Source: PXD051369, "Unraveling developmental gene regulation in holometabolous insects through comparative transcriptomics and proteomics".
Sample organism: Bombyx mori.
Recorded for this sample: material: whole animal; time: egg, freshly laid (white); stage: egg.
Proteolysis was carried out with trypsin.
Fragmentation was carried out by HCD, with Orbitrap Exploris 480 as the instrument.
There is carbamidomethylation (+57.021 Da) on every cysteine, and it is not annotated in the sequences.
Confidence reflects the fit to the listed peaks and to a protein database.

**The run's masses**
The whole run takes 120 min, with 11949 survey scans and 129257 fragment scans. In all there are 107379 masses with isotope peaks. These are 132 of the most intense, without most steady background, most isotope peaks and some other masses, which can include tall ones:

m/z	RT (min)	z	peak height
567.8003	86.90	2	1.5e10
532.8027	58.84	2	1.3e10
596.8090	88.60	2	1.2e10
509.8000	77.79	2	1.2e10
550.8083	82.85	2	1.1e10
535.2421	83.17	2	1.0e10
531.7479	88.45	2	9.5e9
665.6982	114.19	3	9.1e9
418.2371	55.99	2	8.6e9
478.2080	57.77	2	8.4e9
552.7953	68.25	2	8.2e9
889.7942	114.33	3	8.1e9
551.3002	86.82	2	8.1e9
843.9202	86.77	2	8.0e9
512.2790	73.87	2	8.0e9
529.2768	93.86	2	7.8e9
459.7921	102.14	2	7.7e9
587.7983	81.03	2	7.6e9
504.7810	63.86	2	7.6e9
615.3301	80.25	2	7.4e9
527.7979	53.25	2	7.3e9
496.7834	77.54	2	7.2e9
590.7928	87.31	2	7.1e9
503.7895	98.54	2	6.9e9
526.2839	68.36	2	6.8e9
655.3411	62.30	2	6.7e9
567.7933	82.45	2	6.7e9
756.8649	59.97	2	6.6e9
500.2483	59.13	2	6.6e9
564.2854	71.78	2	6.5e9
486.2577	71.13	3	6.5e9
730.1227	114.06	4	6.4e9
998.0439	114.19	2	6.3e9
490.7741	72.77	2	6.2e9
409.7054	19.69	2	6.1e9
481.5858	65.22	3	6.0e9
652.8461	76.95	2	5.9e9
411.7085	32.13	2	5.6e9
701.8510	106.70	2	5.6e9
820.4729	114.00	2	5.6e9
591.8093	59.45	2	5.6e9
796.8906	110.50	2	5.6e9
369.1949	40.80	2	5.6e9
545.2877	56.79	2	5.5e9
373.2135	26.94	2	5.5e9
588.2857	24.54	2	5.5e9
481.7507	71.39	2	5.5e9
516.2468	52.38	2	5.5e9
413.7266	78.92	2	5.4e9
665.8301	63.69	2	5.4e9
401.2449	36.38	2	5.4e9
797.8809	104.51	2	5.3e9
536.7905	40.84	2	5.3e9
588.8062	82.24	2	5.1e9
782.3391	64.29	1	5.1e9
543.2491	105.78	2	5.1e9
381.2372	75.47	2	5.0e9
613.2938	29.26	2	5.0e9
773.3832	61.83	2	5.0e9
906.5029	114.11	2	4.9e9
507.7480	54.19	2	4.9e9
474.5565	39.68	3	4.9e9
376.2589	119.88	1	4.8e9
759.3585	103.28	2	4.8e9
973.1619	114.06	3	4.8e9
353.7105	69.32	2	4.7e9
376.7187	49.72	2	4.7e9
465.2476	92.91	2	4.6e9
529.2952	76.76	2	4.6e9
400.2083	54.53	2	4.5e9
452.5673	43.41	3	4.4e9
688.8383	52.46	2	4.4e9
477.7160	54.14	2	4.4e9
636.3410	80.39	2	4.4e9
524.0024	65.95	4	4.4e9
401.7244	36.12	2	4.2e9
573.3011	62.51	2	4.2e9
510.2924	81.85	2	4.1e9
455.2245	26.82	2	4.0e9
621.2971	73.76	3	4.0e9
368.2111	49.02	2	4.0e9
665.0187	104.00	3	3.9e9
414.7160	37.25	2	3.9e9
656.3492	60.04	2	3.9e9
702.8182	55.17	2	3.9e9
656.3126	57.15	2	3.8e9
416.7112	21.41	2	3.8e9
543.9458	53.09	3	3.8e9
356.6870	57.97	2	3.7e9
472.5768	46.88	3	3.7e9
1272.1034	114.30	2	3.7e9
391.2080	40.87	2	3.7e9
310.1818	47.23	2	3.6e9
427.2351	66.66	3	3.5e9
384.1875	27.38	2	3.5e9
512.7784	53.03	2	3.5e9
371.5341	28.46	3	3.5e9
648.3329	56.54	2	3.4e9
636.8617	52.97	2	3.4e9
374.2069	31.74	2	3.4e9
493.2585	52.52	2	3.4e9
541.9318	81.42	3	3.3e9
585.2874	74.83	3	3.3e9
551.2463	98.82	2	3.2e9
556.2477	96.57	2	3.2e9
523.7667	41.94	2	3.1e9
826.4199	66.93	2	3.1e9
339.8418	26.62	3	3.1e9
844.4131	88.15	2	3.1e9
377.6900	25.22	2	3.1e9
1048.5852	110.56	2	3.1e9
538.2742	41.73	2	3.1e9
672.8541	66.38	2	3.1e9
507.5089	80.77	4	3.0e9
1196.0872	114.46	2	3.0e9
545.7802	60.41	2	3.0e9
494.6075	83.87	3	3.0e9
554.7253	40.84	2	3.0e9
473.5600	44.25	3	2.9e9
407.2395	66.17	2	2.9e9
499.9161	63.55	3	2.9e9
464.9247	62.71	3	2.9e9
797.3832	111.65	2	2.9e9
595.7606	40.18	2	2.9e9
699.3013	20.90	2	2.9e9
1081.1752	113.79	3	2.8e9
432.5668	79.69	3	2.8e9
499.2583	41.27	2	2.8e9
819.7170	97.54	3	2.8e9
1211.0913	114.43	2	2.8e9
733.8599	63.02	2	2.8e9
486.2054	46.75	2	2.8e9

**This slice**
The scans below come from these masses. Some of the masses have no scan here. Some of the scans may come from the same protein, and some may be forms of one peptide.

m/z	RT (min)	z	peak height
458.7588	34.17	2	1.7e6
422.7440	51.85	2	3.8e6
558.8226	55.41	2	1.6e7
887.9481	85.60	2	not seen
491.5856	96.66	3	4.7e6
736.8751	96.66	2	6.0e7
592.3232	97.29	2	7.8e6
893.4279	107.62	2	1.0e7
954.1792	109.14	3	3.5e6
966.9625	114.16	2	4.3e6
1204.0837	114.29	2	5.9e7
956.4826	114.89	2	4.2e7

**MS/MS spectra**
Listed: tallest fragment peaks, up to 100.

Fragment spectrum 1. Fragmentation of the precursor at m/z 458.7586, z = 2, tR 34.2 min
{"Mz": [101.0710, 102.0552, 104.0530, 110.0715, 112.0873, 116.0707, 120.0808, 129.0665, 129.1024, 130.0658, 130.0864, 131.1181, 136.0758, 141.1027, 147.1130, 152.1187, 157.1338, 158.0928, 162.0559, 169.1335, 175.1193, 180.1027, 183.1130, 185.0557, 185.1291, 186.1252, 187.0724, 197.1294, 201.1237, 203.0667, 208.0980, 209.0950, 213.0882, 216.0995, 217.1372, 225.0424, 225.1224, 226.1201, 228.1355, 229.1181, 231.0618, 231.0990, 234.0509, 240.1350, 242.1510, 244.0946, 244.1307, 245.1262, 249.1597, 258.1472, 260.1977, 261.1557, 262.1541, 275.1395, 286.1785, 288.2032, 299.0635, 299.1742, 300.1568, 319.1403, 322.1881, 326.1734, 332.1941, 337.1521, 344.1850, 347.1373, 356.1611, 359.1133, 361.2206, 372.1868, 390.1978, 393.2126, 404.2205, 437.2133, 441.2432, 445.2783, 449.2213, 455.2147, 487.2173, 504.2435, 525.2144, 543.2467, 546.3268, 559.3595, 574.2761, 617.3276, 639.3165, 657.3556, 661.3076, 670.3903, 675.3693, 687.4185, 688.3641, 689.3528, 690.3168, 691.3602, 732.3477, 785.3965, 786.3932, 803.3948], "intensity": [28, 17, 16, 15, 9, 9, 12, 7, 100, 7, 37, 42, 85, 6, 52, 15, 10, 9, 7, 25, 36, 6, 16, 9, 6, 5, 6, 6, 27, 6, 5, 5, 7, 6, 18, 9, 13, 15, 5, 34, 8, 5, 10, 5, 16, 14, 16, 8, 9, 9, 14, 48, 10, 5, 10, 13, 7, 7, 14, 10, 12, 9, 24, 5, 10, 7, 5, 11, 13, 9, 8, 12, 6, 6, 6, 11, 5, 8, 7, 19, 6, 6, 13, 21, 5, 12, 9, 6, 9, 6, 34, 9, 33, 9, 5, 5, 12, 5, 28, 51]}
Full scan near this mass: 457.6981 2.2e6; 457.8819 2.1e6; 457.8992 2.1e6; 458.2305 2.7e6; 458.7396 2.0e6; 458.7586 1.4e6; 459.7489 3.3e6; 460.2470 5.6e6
Ranking:
1) LQETLANK - 0.95
Annotation: 147.1130 is y(1), 261.1557 is y(2), 332.1941 is y(3), 445.2783 is y(4), 546.3268 is y(5), 675.3693 is y(6), 242.1510 is b(2), 129.1024 is y(1)-18, 130.0864 is y(1)-17, 244.1307 is y(2)-17, 657.3556 is y(6)-18, 393.2126 is y(7)-18(2+), 225.1224 is b(2)-17, 455.2147 is b(4)-17, 286.1785 is internal TLA, 299.1742 is internal LAN, 326.1734 is internal ETL-18, 344.1850 is internal ETL, 101.0710 is Imm-Q, 102.0552 is Imm-E
Likely co-fragmented peptide: IDALNENK (2+), giving 229.1181 is b(2), 300.1568 is b(3), 390.1978 is y(3), 504.2435 is y(4), 617.3276 is y(5), 688.3641 is y(6), 803.3948 is y(7)

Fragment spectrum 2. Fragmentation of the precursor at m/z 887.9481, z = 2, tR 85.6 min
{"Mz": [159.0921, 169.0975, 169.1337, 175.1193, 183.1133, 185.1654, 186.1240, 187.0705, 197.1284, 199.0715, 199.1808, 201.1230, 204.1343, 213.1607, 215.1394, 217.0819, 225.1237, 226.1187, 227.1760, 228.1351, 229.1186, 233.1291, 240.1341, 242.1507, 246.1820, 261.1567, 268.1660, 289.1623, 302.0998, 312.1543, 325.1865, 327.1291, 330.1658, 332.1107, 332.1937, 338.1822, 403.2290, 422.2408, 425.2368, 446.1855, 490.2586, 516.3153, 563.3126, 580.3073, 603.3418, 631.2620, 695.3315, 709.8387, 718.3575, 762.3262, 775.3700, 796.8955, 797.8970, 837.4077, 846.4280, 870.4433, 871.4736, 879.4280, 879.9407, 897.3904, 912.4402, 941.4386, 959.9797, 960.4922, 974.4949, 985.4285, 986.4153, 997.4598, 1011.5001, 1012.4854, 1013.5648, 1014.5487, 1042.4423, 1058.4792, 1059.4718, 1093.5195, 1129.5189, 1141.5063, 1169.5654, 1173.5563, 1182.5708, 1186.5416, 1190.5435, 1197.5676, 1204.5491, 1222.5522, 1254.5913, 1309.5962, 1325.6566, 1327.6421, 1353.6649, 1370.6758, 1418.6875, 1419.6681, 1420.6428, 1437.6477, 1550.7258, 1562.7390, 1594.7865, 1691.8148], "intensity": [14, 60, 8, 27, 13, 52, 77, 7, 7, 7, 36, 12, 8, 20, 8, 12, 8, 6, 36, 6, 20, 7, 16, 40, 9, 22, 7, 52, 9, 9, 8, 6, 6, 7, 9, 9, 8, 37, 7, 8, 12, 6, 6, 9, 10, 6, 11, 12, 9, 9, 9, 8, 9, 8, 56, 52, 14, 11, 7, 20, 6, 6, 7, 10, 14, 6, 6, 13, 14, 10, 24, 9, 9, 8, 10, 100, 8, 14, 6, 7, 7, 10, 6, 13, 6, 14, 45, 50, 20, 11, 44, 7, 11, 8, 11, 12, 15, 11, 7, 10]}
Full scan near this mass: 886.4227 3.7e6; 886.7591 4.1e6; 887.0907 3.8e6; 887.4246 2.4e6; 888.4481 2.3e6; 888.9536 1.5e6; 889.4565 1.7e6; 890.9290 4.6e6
Ranking:
1) KWDTCAPEAILSAAGGK - 0.75
Annotation: 204.1343 is y(2), 261.1567 is y(3), 332.1937 is y(4), 403.2290 is y(5), 490.2586 is y(6), 603.3418 is y(7), 1013.5648 is y(11), 762.3262 is b(6), 1059.4718 is b(9), 186.1240 is y(2)-18, 1042.4423 is b(9)-17, 879.4280 is precursor-17(2+), 159.0921 is Imm-W

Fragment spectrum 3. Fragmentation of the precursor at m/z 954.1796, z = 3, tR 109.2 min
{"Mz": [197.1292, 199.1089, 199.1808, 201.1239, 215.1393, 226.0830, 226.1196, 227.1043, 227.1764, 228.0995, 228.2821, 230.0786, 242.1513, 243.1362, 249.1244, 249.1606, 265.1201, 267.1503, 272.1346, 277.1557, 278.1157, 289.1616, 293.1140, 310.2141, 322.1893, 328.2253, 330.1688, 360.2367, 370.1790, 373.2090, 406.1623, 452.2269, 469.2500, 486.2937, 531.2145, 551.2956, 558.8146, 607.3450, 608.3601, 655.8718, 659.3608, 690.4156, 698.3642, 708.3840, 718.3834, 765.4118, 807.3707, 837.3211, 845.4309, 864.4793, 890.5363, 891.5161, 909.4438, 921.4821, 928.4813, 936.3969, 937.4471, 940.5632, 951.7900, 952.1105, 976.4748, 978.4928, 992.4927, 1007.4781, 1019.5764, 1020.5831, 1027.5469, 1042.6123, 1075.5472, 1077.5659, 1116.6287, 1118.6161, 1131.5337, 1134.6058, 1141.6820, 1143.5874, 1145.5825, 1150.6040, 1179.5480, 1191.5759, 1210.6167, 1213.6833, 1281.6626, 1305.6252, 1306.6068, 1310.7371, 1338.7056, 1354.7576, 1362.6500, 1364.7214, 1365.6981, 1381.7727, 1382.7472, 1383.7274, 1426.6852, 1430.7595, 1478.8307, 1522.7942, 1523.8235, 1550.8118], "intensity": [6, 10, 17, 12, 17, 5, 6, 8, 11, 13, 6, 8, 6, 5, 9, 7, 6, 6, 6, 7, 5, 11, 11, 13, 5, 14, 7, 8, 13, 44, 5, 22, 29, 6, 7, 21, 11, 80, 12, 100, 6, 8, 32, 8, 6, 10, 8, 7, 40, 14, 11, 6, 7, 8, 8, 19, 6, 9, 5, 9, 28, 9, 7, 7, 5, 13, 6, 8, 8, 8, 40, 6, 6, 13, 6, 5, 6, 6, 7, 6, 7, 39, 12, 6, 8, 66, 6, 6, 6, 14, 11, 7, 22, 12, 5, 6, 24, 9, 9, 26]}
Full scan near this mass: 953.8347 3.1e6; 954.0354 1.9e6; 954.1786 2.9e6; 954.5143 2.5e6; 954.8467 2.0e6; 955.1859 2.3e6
Ranking:
1) TIWGLHGVGVGGFTPAPPPESIVITTTR - 0.99
Annotation: 690.4156 is y(6), 890.5363 is y(8), 1019.5764 is y(9), 1116.6287 is y(10), 558.8146 is y(10)(2+), 1213.6833 is y(11), 607.3450 is y(11)(2+), 1310.7371 is y(12), 655.8718 is y(12)(2+), 1381.7727 is y(13), 1478.8307 is y(14), 215.1393 is b(2), 708.3840 is b(6), 765.4118 is b(7), 864.4793 is b(8), 921.4821 is b(9), 1134.6058 is b(12), 1281.6626 is b(13), 1382.7472 is b(14), 1550.8118 is b(16), 197.1292 is b(2)-18, 1364.7214 is b(14)-18, 199.1089 is internal TP, 201.1239 is internal SI, 227.1043 is internal PE, 249.1244 is internal FT, 330.1688 is internal ESI

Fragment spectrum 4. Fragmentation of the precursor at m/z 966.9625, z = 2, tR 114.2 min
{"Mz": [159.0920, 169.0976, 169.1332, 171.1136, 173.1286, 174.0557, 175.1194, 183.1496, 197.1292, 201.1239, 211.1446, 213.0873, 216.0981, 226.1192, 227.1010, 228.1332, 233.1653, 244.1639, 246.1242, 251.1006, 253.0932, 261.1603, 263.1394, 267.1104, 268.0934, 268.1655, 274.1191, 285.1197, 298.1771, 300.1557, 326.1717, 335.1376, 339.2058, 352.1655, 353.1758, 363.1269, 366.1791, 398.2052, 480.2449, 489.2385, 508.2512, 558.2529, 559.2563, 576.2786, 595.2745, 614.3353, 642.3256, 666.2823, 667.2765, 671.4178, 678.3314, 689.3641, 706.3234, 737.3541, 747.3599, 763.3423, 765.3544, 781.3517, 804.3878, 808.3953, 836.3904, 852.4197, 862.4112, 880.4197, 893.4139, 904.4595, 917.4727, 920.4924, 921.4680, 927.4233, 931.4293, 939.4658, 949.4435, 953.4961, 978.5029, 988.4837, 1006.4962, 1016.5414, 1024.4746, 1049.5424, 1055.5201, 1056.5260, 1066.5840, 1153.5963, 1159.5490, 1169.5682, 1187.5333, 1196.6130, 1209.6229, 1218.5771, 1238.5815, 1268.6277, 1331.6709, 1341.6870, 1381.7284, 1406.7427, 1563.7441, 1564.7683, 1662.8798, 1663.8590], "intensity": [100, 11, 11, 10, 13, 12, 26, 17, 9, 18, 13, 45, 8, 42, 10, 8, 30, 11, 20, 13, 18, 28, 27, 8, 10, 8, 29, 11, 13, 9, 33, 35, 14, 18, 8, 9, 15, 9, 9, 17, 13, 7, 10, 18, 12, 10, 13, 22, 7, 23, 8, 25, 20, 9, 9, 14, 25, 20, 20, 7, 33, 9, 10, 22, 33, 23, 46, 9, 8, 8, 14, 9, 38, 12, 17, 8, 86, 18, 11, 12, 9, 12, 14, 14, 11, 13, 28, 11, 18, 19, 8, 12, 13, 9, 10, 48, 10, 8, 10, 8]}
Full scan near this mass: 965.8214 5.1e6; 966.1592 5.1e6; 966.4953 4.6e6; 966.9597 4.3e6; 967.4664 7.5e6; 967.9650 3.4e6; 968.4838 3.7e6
Ranking:
1) AVGHDGEVAGLPDIYSWF - 0.99
Annotation: 352.1655 is y(2), 927.4233 is y(7), 931.4293 is y(17)(2+), 171.1136 is b(2), 228.1332 is b(3), 666.2823 is b(7), 765.3544 is b(8), 836.3904 is b(9), 893.4139 is b(10), 1006.4962 is b(11), 1218.5771 is b(13), 1331.6709 is b(14), 988.4837 is b(11)-18, 1563.7441 is b(16)-18, 737.3541 is a(8), 808.3953 is a(9), 978.5029 is a(11), 268.1655 is internal GLP, 300.1557 is internal EVA, 326.1717 is internal LPD, 339.2058 is internal AGLP, 489.2385 is internal PDIY, 159.0920 is Imm-W

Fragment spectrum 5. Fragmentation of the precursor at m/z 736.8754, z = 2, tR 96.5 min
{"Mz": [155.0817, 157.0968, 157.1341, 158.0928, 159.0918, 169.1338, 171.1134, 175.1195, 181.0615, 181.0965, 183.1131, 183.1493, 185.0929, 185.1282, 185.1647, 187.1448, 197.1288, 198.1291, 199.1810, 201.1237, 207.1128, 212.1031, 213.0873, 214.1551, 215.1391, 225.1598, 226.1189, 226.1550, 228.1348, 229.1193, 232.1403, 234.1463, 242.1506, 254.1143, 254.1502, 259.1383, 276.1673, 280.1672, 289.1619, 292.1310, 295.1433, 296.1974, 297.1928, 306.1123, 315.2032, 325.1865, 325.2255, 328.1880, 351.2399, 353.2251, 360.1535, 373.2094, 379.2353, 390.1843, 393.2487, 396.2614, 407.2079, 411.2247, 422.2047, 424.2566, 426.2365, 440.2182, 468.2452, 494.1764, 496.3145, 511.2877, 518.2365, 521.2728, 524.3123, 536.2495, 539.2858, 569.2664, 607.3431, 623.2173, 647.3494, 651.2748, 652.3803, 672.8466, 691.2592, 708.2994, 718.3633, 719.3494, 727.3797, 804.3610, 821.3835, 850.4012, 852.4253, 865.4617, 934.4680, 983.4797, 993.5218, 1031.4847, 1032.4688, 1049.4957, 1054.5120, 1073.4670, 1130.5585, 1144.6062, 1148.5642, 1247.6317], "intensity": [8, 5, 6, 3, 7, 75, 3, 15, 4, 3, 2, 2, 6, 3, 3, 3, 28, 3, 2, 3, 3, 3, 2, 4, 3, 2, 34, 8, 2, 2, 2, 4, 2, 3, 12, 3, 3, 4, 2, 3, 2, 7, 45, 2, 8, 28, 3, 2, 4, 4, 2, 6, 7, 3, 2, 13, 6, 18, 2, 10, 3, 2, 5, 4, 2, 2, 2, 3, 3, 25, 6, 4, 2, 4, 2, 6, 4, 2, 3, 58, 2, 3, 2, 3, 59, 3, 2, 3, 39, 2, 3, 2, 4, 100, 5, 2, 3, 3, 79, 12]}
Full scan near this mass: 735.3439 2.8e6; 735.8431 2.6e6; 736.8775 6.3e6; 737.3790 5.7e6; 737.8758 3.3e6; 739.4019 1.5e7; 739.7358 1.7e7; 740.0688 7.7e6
Ranking:
1) AGPVVDILGDEMTR - 0.99
Annotation: 175.1195 is y(1), 276.1673 is y(2), 407.2079 is y(3), 536.2495 is y(4), 651.2748 is y(5), 708.2994 is y(6), 821.3835 is y(7), 934.4680 is y(8), 1049.4957 is y(9), 1148.5642 is y(10), 1247.6317 is y(11), 672.8466 is y(12)(2+), 226.1189 is b(3), 325.1865 is b(4), 424.2566 is b(5), 539.2858 is b(6), 158.0928 is y(1)-17, 259.1383 is y(2)-17, 390.1843 is y(3)-17, 518.2365 is y(4)-18, 804.3610 is y(7)-17, 1031.4847 is y(9)-18, 1032.4688 is y(9)-17, 1130.5585 is y(10)-18, 521.2728 is b(6)-18, 297.1928 is a(4), 396.2614 is a(5), 511.2877 is a(6), 155.0817 is internal GP, 169.1338 is internal PV-28, 171.1134 is internal LG, 197.1288 is internal PV, 201.1237 is internal DI-28, 229.1193 is internal DI, 254.1502 is internal GPV, 296.1974 is internal PVV, 328.1880 is internal VDI, 411.2247 is internal PVVD, 524.3123 is internal PVVDI

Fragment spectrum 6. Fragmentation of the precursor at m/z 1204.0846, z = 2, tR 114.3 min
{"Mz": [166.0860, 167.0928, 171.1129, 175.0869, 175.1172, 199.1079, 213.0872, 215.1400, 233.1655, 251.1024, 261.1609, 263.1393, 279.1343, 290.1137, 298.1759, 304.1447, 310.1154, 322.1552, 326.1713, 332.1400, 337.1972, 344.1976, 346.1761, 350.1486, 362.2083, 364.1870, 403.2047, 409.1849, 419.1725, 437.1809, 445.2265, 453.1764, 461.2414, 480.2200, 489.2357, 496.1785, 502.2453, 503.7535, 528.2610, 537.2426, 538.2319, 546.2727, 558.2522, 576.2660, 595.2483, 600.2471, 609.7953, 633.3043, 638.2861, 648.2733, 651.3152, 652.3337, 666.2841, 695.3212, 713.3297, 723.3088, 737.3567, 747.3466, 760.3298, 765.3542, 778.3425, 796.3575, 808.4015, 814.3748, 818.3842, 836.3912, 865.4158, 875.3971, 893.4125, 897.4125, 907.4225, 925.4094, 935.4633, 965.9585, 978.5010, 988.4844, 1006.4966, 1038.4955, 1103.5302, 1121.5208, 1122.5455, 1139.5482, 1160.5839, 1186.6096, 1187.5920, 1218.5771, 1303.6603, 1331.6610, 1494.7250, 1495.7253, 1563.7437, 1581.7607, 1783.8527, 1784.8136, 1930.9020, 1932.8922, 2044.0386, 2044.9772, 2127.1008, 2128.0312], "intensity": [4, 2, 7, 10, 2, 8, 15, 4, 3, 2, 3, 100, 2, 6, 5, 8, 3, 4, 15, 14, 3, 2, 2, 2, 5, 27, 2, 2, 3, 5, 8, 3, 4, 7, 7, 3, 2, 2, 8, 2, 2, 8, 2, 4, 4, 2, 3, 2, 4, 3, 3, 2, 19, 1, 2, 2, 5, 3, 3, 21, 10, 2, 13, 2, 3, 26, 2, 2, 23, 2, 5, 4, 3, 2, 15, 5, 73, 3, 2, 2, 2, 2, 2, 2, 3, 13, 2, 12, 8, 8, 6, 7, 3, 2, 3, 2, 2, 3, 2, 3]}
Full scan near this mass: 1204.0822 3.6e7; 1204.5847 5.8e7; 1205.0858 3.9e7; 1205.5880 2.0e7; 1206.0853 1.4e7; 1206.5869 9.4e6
Against scan 4, this peptide measures about 474.24 Da heavier. The peaks in common include scan 4's b(2), b(7), b(8), b(9), b(10), b(11), b(13) and b(14).
Ranking:
1) AVGHDGEVAGLPDIYSW(ox)FITPF - 0.75
Annotation: 166.0860 is y(1), 263.1393 is y(2), 364.1870 is y(3), 171.1129 is b(2), 480.2200 is b(5), 537.2426 is b(6), 666.2841 is b(7), 765.3542 is b(8), 836.3912 is b(9), 893.4125 is b(10), 1006.4966 is b(11), 503.7535 is b(11)(2+), 1218.5771 is b(13), 609.7953 is b(13)(2+), 1331.6610 is b(14), 1494.7250 is b(15), 1581.7607 is b(16), 1930.9020 is b(18), 965.9585 is b(18)(2+), 346.1761 is y(3)-18, 808.4015 is y(6)-18, 648.2733 is b(7)-18, 747.3466 is b(8)-18, 818.3842 is b(9)-18, 875.3971 is b(10)-18, 988.4844 is b(11)-18, 1563.7437 is b(16)-18, 638.2861 is a(7), 737.3567 is a(8), 865.4158 is a(10), 978.5010 is a(11), 1303.6603 is a(14), 199.1079 is internal TP, 213.0872 is internal PD, 215.1400 is internal IT, 233.1655 is internal FI-28, 251.1024 is internal YS, 261.1609 is internal FI, 290.1137 is internal SW(ox), 310.1154 is internal GHD, 322.1552 is internal W(ox)F-28, 326.1713 is internal LPD, 344.1976 is internal FIT-18, 350.1486 is internal W(ox)F, 362.2083 is internal FIT, 409.1849 is internal VGHD, 419.1725 is internal SW(ox)F-18, 437.1809 is internal SW(ox)F, 453.1764 is internal YSW(ox), 489.2357 is internal PDIY, 576.2660 is internal PDIYS, 600.2471 is internal YSW(ox)F, 778.3425 is internal PDIYSW(ox), 1495.7253 is b(15)+i

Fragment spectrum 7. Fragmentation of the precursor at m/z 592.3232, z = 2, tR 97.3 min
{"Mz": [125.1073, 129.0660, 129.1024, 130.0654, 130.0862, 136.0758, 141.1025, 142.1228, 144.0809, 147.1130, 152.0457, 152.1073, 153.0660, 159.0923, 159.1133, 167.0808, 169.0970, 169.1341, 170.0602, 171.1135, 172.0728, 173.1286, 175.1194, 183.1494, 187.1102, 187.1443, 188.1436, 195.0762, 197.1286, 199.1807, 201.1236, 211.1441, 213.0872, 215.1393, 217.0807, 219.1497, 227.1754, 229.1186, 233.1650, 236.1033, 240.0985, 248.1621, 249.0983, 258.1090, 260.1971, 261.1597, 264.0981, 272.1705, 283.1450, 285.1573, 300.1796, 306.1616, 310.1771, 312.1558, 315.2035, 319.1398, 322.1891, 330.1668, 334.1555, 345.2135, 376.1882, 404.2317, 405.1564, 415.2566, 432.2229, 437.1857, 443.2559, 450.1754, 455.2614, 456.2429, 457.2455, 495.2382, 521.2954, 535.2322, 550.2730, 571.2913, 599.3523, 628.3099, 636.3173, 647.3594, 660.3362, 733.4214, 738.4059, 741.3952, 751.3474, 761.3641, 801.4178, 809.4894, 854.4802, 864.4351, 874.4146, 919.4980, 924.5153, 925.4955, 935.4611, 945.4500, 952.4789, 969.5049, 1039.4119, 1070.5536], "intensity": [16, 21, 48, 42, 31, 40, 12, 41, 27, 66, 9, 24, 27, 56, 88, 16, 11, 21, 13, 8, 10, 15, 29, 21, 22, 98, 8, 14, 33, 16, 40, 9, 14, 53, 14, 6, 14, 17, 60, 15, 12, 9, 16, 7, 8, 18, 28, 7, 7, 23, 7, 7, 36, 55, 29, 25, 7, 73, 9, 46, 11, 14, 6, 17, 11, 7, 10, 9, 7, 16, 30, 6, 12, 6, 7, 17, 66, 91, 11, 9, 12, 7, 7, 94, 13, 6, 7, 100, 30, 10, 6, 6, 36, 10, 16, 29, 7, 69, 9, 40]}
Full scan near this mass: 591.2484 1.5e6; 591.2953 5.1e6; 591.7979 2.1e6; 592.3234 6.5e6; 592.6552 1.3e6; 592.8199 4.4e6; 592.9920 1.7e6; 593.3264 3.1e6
Ranking:
1) LTDILGNFYK - 0.99
Annotation: 147.1130 is y(1), 310.1771 is y(2), 457.2455 is y(3), 571.2913 is y(4), 628.3099 is y(5), 741.3952 is y(6), 854.4802 is y(7), 969.5049 is y(8), 1070.5536 is y(9), 215.1393 is b(2), 330.1668 is b(3), 443.2559 is b(4), 129.1024 is y(1)-18, 130.0862 is y(1)-17, 952.4789 is y(8)-17, 197.1286 is b(2)-18, 312.1558 is b(3)-18, 187.1443 is a(2), 415.2566 is a(4), 285.1573 is internal LGN, 319.1398 is internal GNF, 432.2229 is internal LGNF, 136.0758 is Imm-Y

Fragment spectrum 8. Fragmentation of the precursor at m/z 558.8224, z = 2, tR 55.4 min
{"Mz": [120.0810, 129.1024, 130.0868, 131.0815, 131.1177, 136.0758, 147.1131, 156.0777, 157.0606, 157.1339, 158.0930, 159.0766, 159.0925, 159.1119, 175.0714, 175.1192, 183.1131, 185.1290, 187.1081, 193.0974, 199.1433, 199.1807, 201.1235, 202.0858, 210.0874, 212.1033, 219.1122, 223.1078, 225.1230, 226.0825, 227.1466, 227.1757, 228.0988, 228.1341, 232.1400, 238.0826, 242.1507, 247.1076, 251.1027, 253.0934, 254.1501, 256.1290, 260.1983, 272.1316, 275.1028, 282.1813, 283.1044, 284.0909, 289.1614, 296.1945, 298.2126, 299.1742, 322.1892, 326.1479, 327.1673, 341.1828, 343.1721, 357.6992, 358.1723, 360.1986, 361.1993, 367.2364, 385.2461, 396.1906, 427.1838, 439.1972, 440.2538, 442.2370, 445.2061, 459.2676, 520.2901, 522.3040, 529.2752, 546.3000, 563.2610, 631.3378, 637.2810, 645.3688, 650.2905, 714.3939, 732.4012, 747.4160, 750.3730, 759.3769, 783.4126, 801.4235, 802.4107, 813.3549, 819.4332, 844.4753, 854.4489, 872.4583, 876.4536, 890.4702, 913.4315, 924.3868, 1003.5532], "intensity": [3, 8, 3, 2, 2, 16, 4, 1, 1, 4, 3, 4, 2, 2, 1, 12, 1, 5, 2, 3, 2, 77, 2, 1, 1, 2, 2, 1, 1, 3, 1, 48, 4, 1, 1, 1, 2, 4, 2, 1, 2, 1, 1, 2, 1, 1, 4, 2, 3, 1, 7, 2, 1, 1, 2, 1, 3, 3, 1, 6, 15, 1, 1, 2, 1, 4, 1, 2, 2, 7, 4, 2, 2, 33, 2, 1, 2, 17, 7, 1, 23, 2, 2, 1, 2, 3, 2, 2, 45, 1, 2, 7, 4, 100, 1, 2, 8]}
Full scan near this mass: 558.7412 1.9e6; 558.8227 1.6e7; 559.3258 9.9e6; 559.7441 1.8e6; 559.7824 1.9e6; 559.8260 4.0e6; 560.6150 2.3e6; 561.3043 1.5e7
Ranking:
1) LLASSVSVANR - 0.99
Annotation: 175.1192 is y(1), 289.1614 is y(2), 360.1986 is y(3), 459.2676 is y(4), 546.3000 is y(5), 645.3688 is y(6), 732.4012 is y(7), 819.4332 is y(8), 890.4702 is y(9), 1003.5532 is y(10), 227.1757 is b(2), 298.2126 is b(3), 385.2461 is b(4), 158.0930 is y(1)-17, 343.1721 is y(3)-17, 442.2370 is y(4)-17, 529.2752 is y(5)-17, 714.3939 is y(7)-18, 357.6992 is y(7)-18(2+), 801.4235 is y(8)-18, 802.4107 is y(8)-17, 872.4583 is y(9)-18, 367.2364 is b(4)-18, 199.1807 is a(2), 131.0815 is internal AS-28, 157.0606 is internal SS-18, 157.1339 is internal LA-28, 159.0766 is internal AS, 159.1119 is internal SV-28, 175.0714 is internal SS, 185.1290 is internal LA, 187.1081 is internal SV

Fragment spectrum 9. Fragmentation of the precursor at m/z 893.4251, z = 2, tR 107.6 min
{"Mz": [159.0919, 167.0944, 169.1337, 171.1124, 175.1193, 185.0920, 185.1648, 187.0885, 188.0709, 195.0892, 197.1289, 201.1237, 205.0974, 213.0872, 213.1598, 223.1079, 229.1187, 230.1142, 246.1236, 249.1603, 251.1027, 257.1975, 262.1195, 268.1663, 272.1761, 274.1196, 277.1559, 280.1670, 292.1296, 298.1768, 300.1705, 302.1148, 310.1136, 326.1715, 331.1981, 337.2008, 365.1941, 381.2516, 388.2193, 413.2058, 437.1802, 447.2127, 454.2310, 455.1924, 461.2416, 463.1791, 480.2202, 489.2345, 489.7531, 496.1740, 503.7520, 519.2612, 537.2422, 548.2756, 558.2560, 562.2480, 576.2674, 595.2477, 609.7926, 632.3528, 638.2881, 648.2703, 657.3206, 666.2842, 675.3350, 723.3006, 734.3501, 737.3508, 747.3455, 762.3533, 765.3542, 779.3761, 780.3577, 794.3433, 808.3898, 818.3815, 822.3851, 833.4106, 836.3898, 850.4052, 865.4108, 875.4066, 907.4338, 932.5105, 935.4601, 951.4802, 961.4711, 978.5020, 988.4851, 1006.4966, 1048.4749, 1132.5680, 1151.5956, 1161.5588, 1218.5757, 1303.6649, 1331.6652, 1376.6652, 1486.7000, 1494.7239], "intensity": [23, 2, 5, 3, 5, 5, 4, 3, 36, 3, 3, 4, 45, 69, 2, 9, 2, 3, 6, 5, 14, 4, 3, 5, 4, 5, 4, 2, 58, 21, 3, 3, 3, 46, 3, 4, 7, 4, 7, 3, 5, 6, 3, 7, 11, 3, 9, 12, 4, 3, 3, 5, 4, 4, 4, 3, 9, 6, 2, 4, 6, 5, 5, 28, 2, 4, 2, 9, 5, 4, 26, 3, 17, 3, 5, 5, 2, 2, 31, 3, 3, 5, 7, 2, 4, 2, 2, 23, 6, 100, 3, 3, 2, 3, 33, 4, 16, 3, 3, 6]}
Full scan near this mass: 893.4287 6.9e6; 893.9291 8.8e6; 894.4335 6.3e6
Relative to scan 4, this peptide measures about 147.07 Da lighter. The peaks in common include that scan's b(2), b(7), b(8), b(9), b(11), b(13) and b(14). Shifted by that mass: scan 4's y(2) to 205.0974 (y(1) here), y(7) to 780.3577 (y(6) here).
Ranking:
1) AVGHDGEVAGLPDIYSW - 0.99
Annotation: 205.0974 is y(1), 292.1296 is y(2), 455.1924 is y(3), 780.3577 is y(6), 171.1124 is b(2), 365.1941 is b(4), 480.2202 is b(5), 537.2422 is b(6), 666.2842 is b(7), 765.3542 is b(8), 836.3898 is b(9), 447.2127 is b(10)(2+), 1006.4966 is b(11), 503.7520 is b(11)(2+), 1218.5757 is b(13), 609.7926 is b(13)(2+), 1331.6652 is b(14), 1494.7239 is b(15), 187.0885 is y(1)-18, 274.1196 is y(2)-18, 437.1802 is y(3)-18, 762.3533 is y(6)-18, 648.2703 is b(7)-18, 747.3455 is b(8)-18, 818.3815 is b(9)-18, 875.4066 is b(10)-18, 988.4851 is b(11)-18, 337.2008 is a(4), 638.2881 is a(7), 978.5020 is a(11), 1303.6649 is a(14), 167.0944 is internal GH-28, 185.0920 is internal PD-28, 195.0892 is internal GH, 201.1237 is internal EV-28, 213.0872 is internal PD, 223.1079 is internal YS-28, 229.1187 is internal EV, 249.1603 is internal IY-28, 251.1027 is internal YS, 268.1663 is internal GLP, 277.1559 is internal IY, 310.1136 is internal GHD, 326.1715 is internal LPD, 489.2345 is internal PDIY, 576.2674 is internal PDIYS, 159.0919 is Imm-W

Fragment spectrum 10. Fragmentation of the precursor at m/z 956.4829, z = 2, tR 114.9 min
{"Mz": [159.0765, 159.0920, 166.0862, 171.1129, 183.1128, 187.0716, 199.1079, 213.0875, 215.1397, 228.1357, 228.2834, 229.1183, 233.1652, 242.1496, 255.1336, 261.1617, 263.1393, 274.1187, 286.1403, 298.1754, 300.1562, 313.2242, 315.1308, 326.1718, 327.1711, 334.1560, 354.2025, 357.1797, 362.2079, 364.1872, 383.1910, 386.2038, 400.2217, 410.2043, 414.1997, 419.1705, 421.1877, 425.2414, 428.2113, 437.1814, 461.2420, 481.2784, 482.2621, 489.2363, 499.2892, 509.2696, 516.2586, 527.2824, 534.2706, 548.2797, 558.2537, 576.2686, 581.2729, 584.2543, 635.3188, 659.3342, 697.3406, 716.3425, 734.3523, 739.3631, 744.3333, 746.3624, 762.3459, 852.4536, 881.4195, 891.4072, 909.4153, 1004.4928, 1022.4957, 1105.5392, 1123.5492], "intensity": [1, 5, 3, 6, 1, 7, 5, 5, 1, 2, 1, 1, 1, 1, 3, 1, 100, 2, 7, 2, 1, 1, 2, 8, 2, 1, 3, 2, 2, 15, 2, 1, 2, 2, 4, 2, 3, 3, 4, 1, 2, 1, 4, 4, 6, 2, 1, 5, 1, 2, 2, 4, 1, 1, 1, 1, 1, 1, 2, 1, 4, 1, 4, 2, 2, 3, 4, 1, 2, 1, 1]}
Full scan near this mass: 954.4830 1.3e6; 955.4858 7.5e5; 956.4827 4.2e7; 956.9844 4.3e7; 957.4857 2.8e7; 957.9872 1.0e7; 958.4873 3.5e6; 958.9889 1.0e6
Ranking:
1) GEVAGLPDIYSWFITPF - 0.99
Annotation: 166.0862 is y(1), 263.1393 is y(2), 364.1872 is y(3), 187.0716 is b(2), 286.1403 is b(3), 357.1797 is b(4), 414.1997 is b(5), 527.2824 is b(6), 739.3631 is b(8), 852.4536 is b(9), 509.2696 is b(6)-18, 159.0765 is a(2), 386.2038 is a(5), 499.2892 is a(6), 171.1129 is internal VA, 199.1079 is internal TP, 213.0875 is internal PD, 215.1397 is internal IT, 228.1357 is internal VAG, 229.1183 is internal EV, 233.1652 is internal FI-28, 242.1496 is internal AGL, 261.1617 is internal FI, 274.1187 is internal SW, 300.1562 is internal EVA, 326.1718 is internal LPD, 334.1560 is internal WF, 362.2079 is internal FIT, 383.1910 is internal GLPD, 419.1705 is internal YSW-18, 421.1877 is internal SWF, 437.1814 is internal YSW, 489.2363 is internal PDIY, 534.2706 is internal SWFI, 576.2686 is internal PDIYS, 584.2543 is internal YSWF, 762.3459 is internal PDIYSW, 159.0920 is Imm-W

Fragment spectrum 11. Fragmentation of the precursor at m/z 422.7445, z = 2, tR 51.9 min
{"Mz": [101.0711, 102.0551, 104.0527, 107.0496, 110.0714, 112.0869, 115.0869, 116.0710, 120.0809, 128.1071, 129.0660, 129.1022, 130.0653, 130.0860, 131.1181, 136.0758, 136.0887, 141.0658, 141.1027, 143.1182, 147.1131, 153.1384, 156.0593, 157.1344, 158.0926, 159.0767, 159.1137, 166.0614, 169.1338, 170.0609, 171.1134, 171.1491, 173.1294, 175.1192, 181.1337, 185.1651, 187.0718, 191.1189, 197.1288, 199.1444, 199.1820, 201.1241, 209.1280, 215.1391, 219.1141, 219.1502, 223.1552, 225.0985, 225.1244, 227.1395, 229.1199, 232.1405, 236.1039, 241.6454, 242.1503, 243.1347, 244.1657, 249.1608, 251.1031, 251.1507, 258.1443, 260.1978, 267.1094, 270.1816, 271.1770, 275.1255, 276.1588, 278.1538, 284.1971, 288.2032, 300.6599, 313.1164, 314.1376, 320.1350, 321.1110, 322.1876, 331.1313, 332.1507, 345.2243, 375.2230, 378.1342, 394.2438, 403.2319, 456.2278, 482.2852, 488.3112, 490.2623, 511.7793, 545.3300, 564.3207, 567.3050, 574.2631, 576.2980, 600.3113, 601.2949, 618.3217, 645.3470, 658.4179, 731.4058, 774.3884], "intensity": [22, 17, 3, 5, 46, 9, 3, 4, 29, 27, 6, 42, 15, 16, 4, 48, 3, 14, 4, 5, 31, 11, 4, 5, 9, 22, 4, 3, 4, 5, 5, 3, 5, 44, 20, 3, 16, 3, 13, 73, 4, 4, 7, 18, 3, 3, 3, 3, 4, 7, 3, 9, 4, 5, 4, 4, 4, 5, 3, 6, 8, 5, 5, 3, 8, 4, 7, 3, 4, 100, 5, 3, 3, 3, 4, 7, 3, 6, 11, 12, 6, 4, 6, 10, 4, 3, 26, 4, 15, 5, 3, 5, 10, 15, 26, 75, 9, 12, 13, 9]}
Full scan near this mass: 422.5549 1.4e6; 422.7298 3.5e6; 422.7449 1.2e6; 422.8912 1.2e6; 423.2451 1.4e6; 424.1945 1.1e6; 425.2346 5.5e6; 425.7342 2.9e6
Ranking:
1) GELGIVEK - 0.90
Annotation: 147.1131 is y(1), 276.1588 is y(2), 375.2230 is y(3), 488.3112 is y(4), 545.3300 is y(5), 658.4179 is y(6), 187.0718 is b(2), 129.1022 is y(1)-18, 130.0860 is y(1)-17, 258.1443 is y(2)-18, 159.0767 is a(2), 102.0551 is Imm-E

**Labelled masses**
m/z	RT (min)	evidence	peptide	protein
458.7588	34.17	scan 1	LQETLANK	3'(2'),5'-bisphosphate nucleotidase 1 (A0A8R1WGA8)
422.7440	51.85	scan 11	GELGIVEK	3'(2'),5'-bisphosphate nucleotidase 1 (A0A8R1WGA8)
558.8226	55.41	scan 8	LLASSVSVANR	3'(2'),5'-bisphosphate nucleotidase 1 (A0A8R1WGA8)
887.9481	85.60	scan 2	KWDTCAPEAILSAAGGK (uncertain)	3'(2'),5'-bisphosphate nucleotidase 1 (A0A8R1WGA8), if the peptide is right
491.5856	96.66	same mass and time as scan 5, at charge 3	AGPVVDILGDEMTR	Isocitrate dehydrogenase [NADP] (Q2F681)
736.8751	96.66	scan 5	AGPVVDILGDEMTR	Isocitrate dehydrogenase [NADP] (Q2F681)
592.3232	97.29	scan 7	LTDILGNFYK	3'(2'),5'-bisphosphate nucleotidase 1 (A0A8R1WGA8)
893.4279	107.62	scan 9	AVGHDGEVAGLPDIYSW	Low molecular mass lipoprotein PBMHP-12 (P09335)
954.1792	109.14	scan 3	TIWGLHGVGVGGFTPAPPPESIVITTTR	3'(2'),5'-bisphosphate nucleotidase 1 (A0A8R1WGA8)
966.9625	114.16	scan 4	AVGHDGEVAGLPDIYSWF	Low molecular mass lipoprotein PBMHP-12 (P09335)
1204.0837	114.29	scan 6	AVGHDGEVAGLPDIYSW(ox)FITPF (uncertain)	Low molecular mass lipoprotein PBMHP-12 (P09335), if the peptide is right
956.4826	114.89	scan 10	GEVAGLPDIYSWFITPF	Low molecular mass lipoprotein PBMHP-12 (P09335)

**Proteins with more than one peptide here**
- Scans 1, 3, 7, 8 and 11: 5 peptides of 3'(2'),5'-bisphosphate nucleotidase 1 (A0A8R1WGA8). These scans cover residues 11-21, 33-40, 204-231, 297-306 and 339-346 of its 346 residues. Scan 2 may belong here too.
- Scans 4, 9 and 10: 3 peptides of Low molecular mass lipoprotein PBMHP-12 (P09335). These scans cover residues 243-264 of its 264 residues. Scan 6 may belong here too.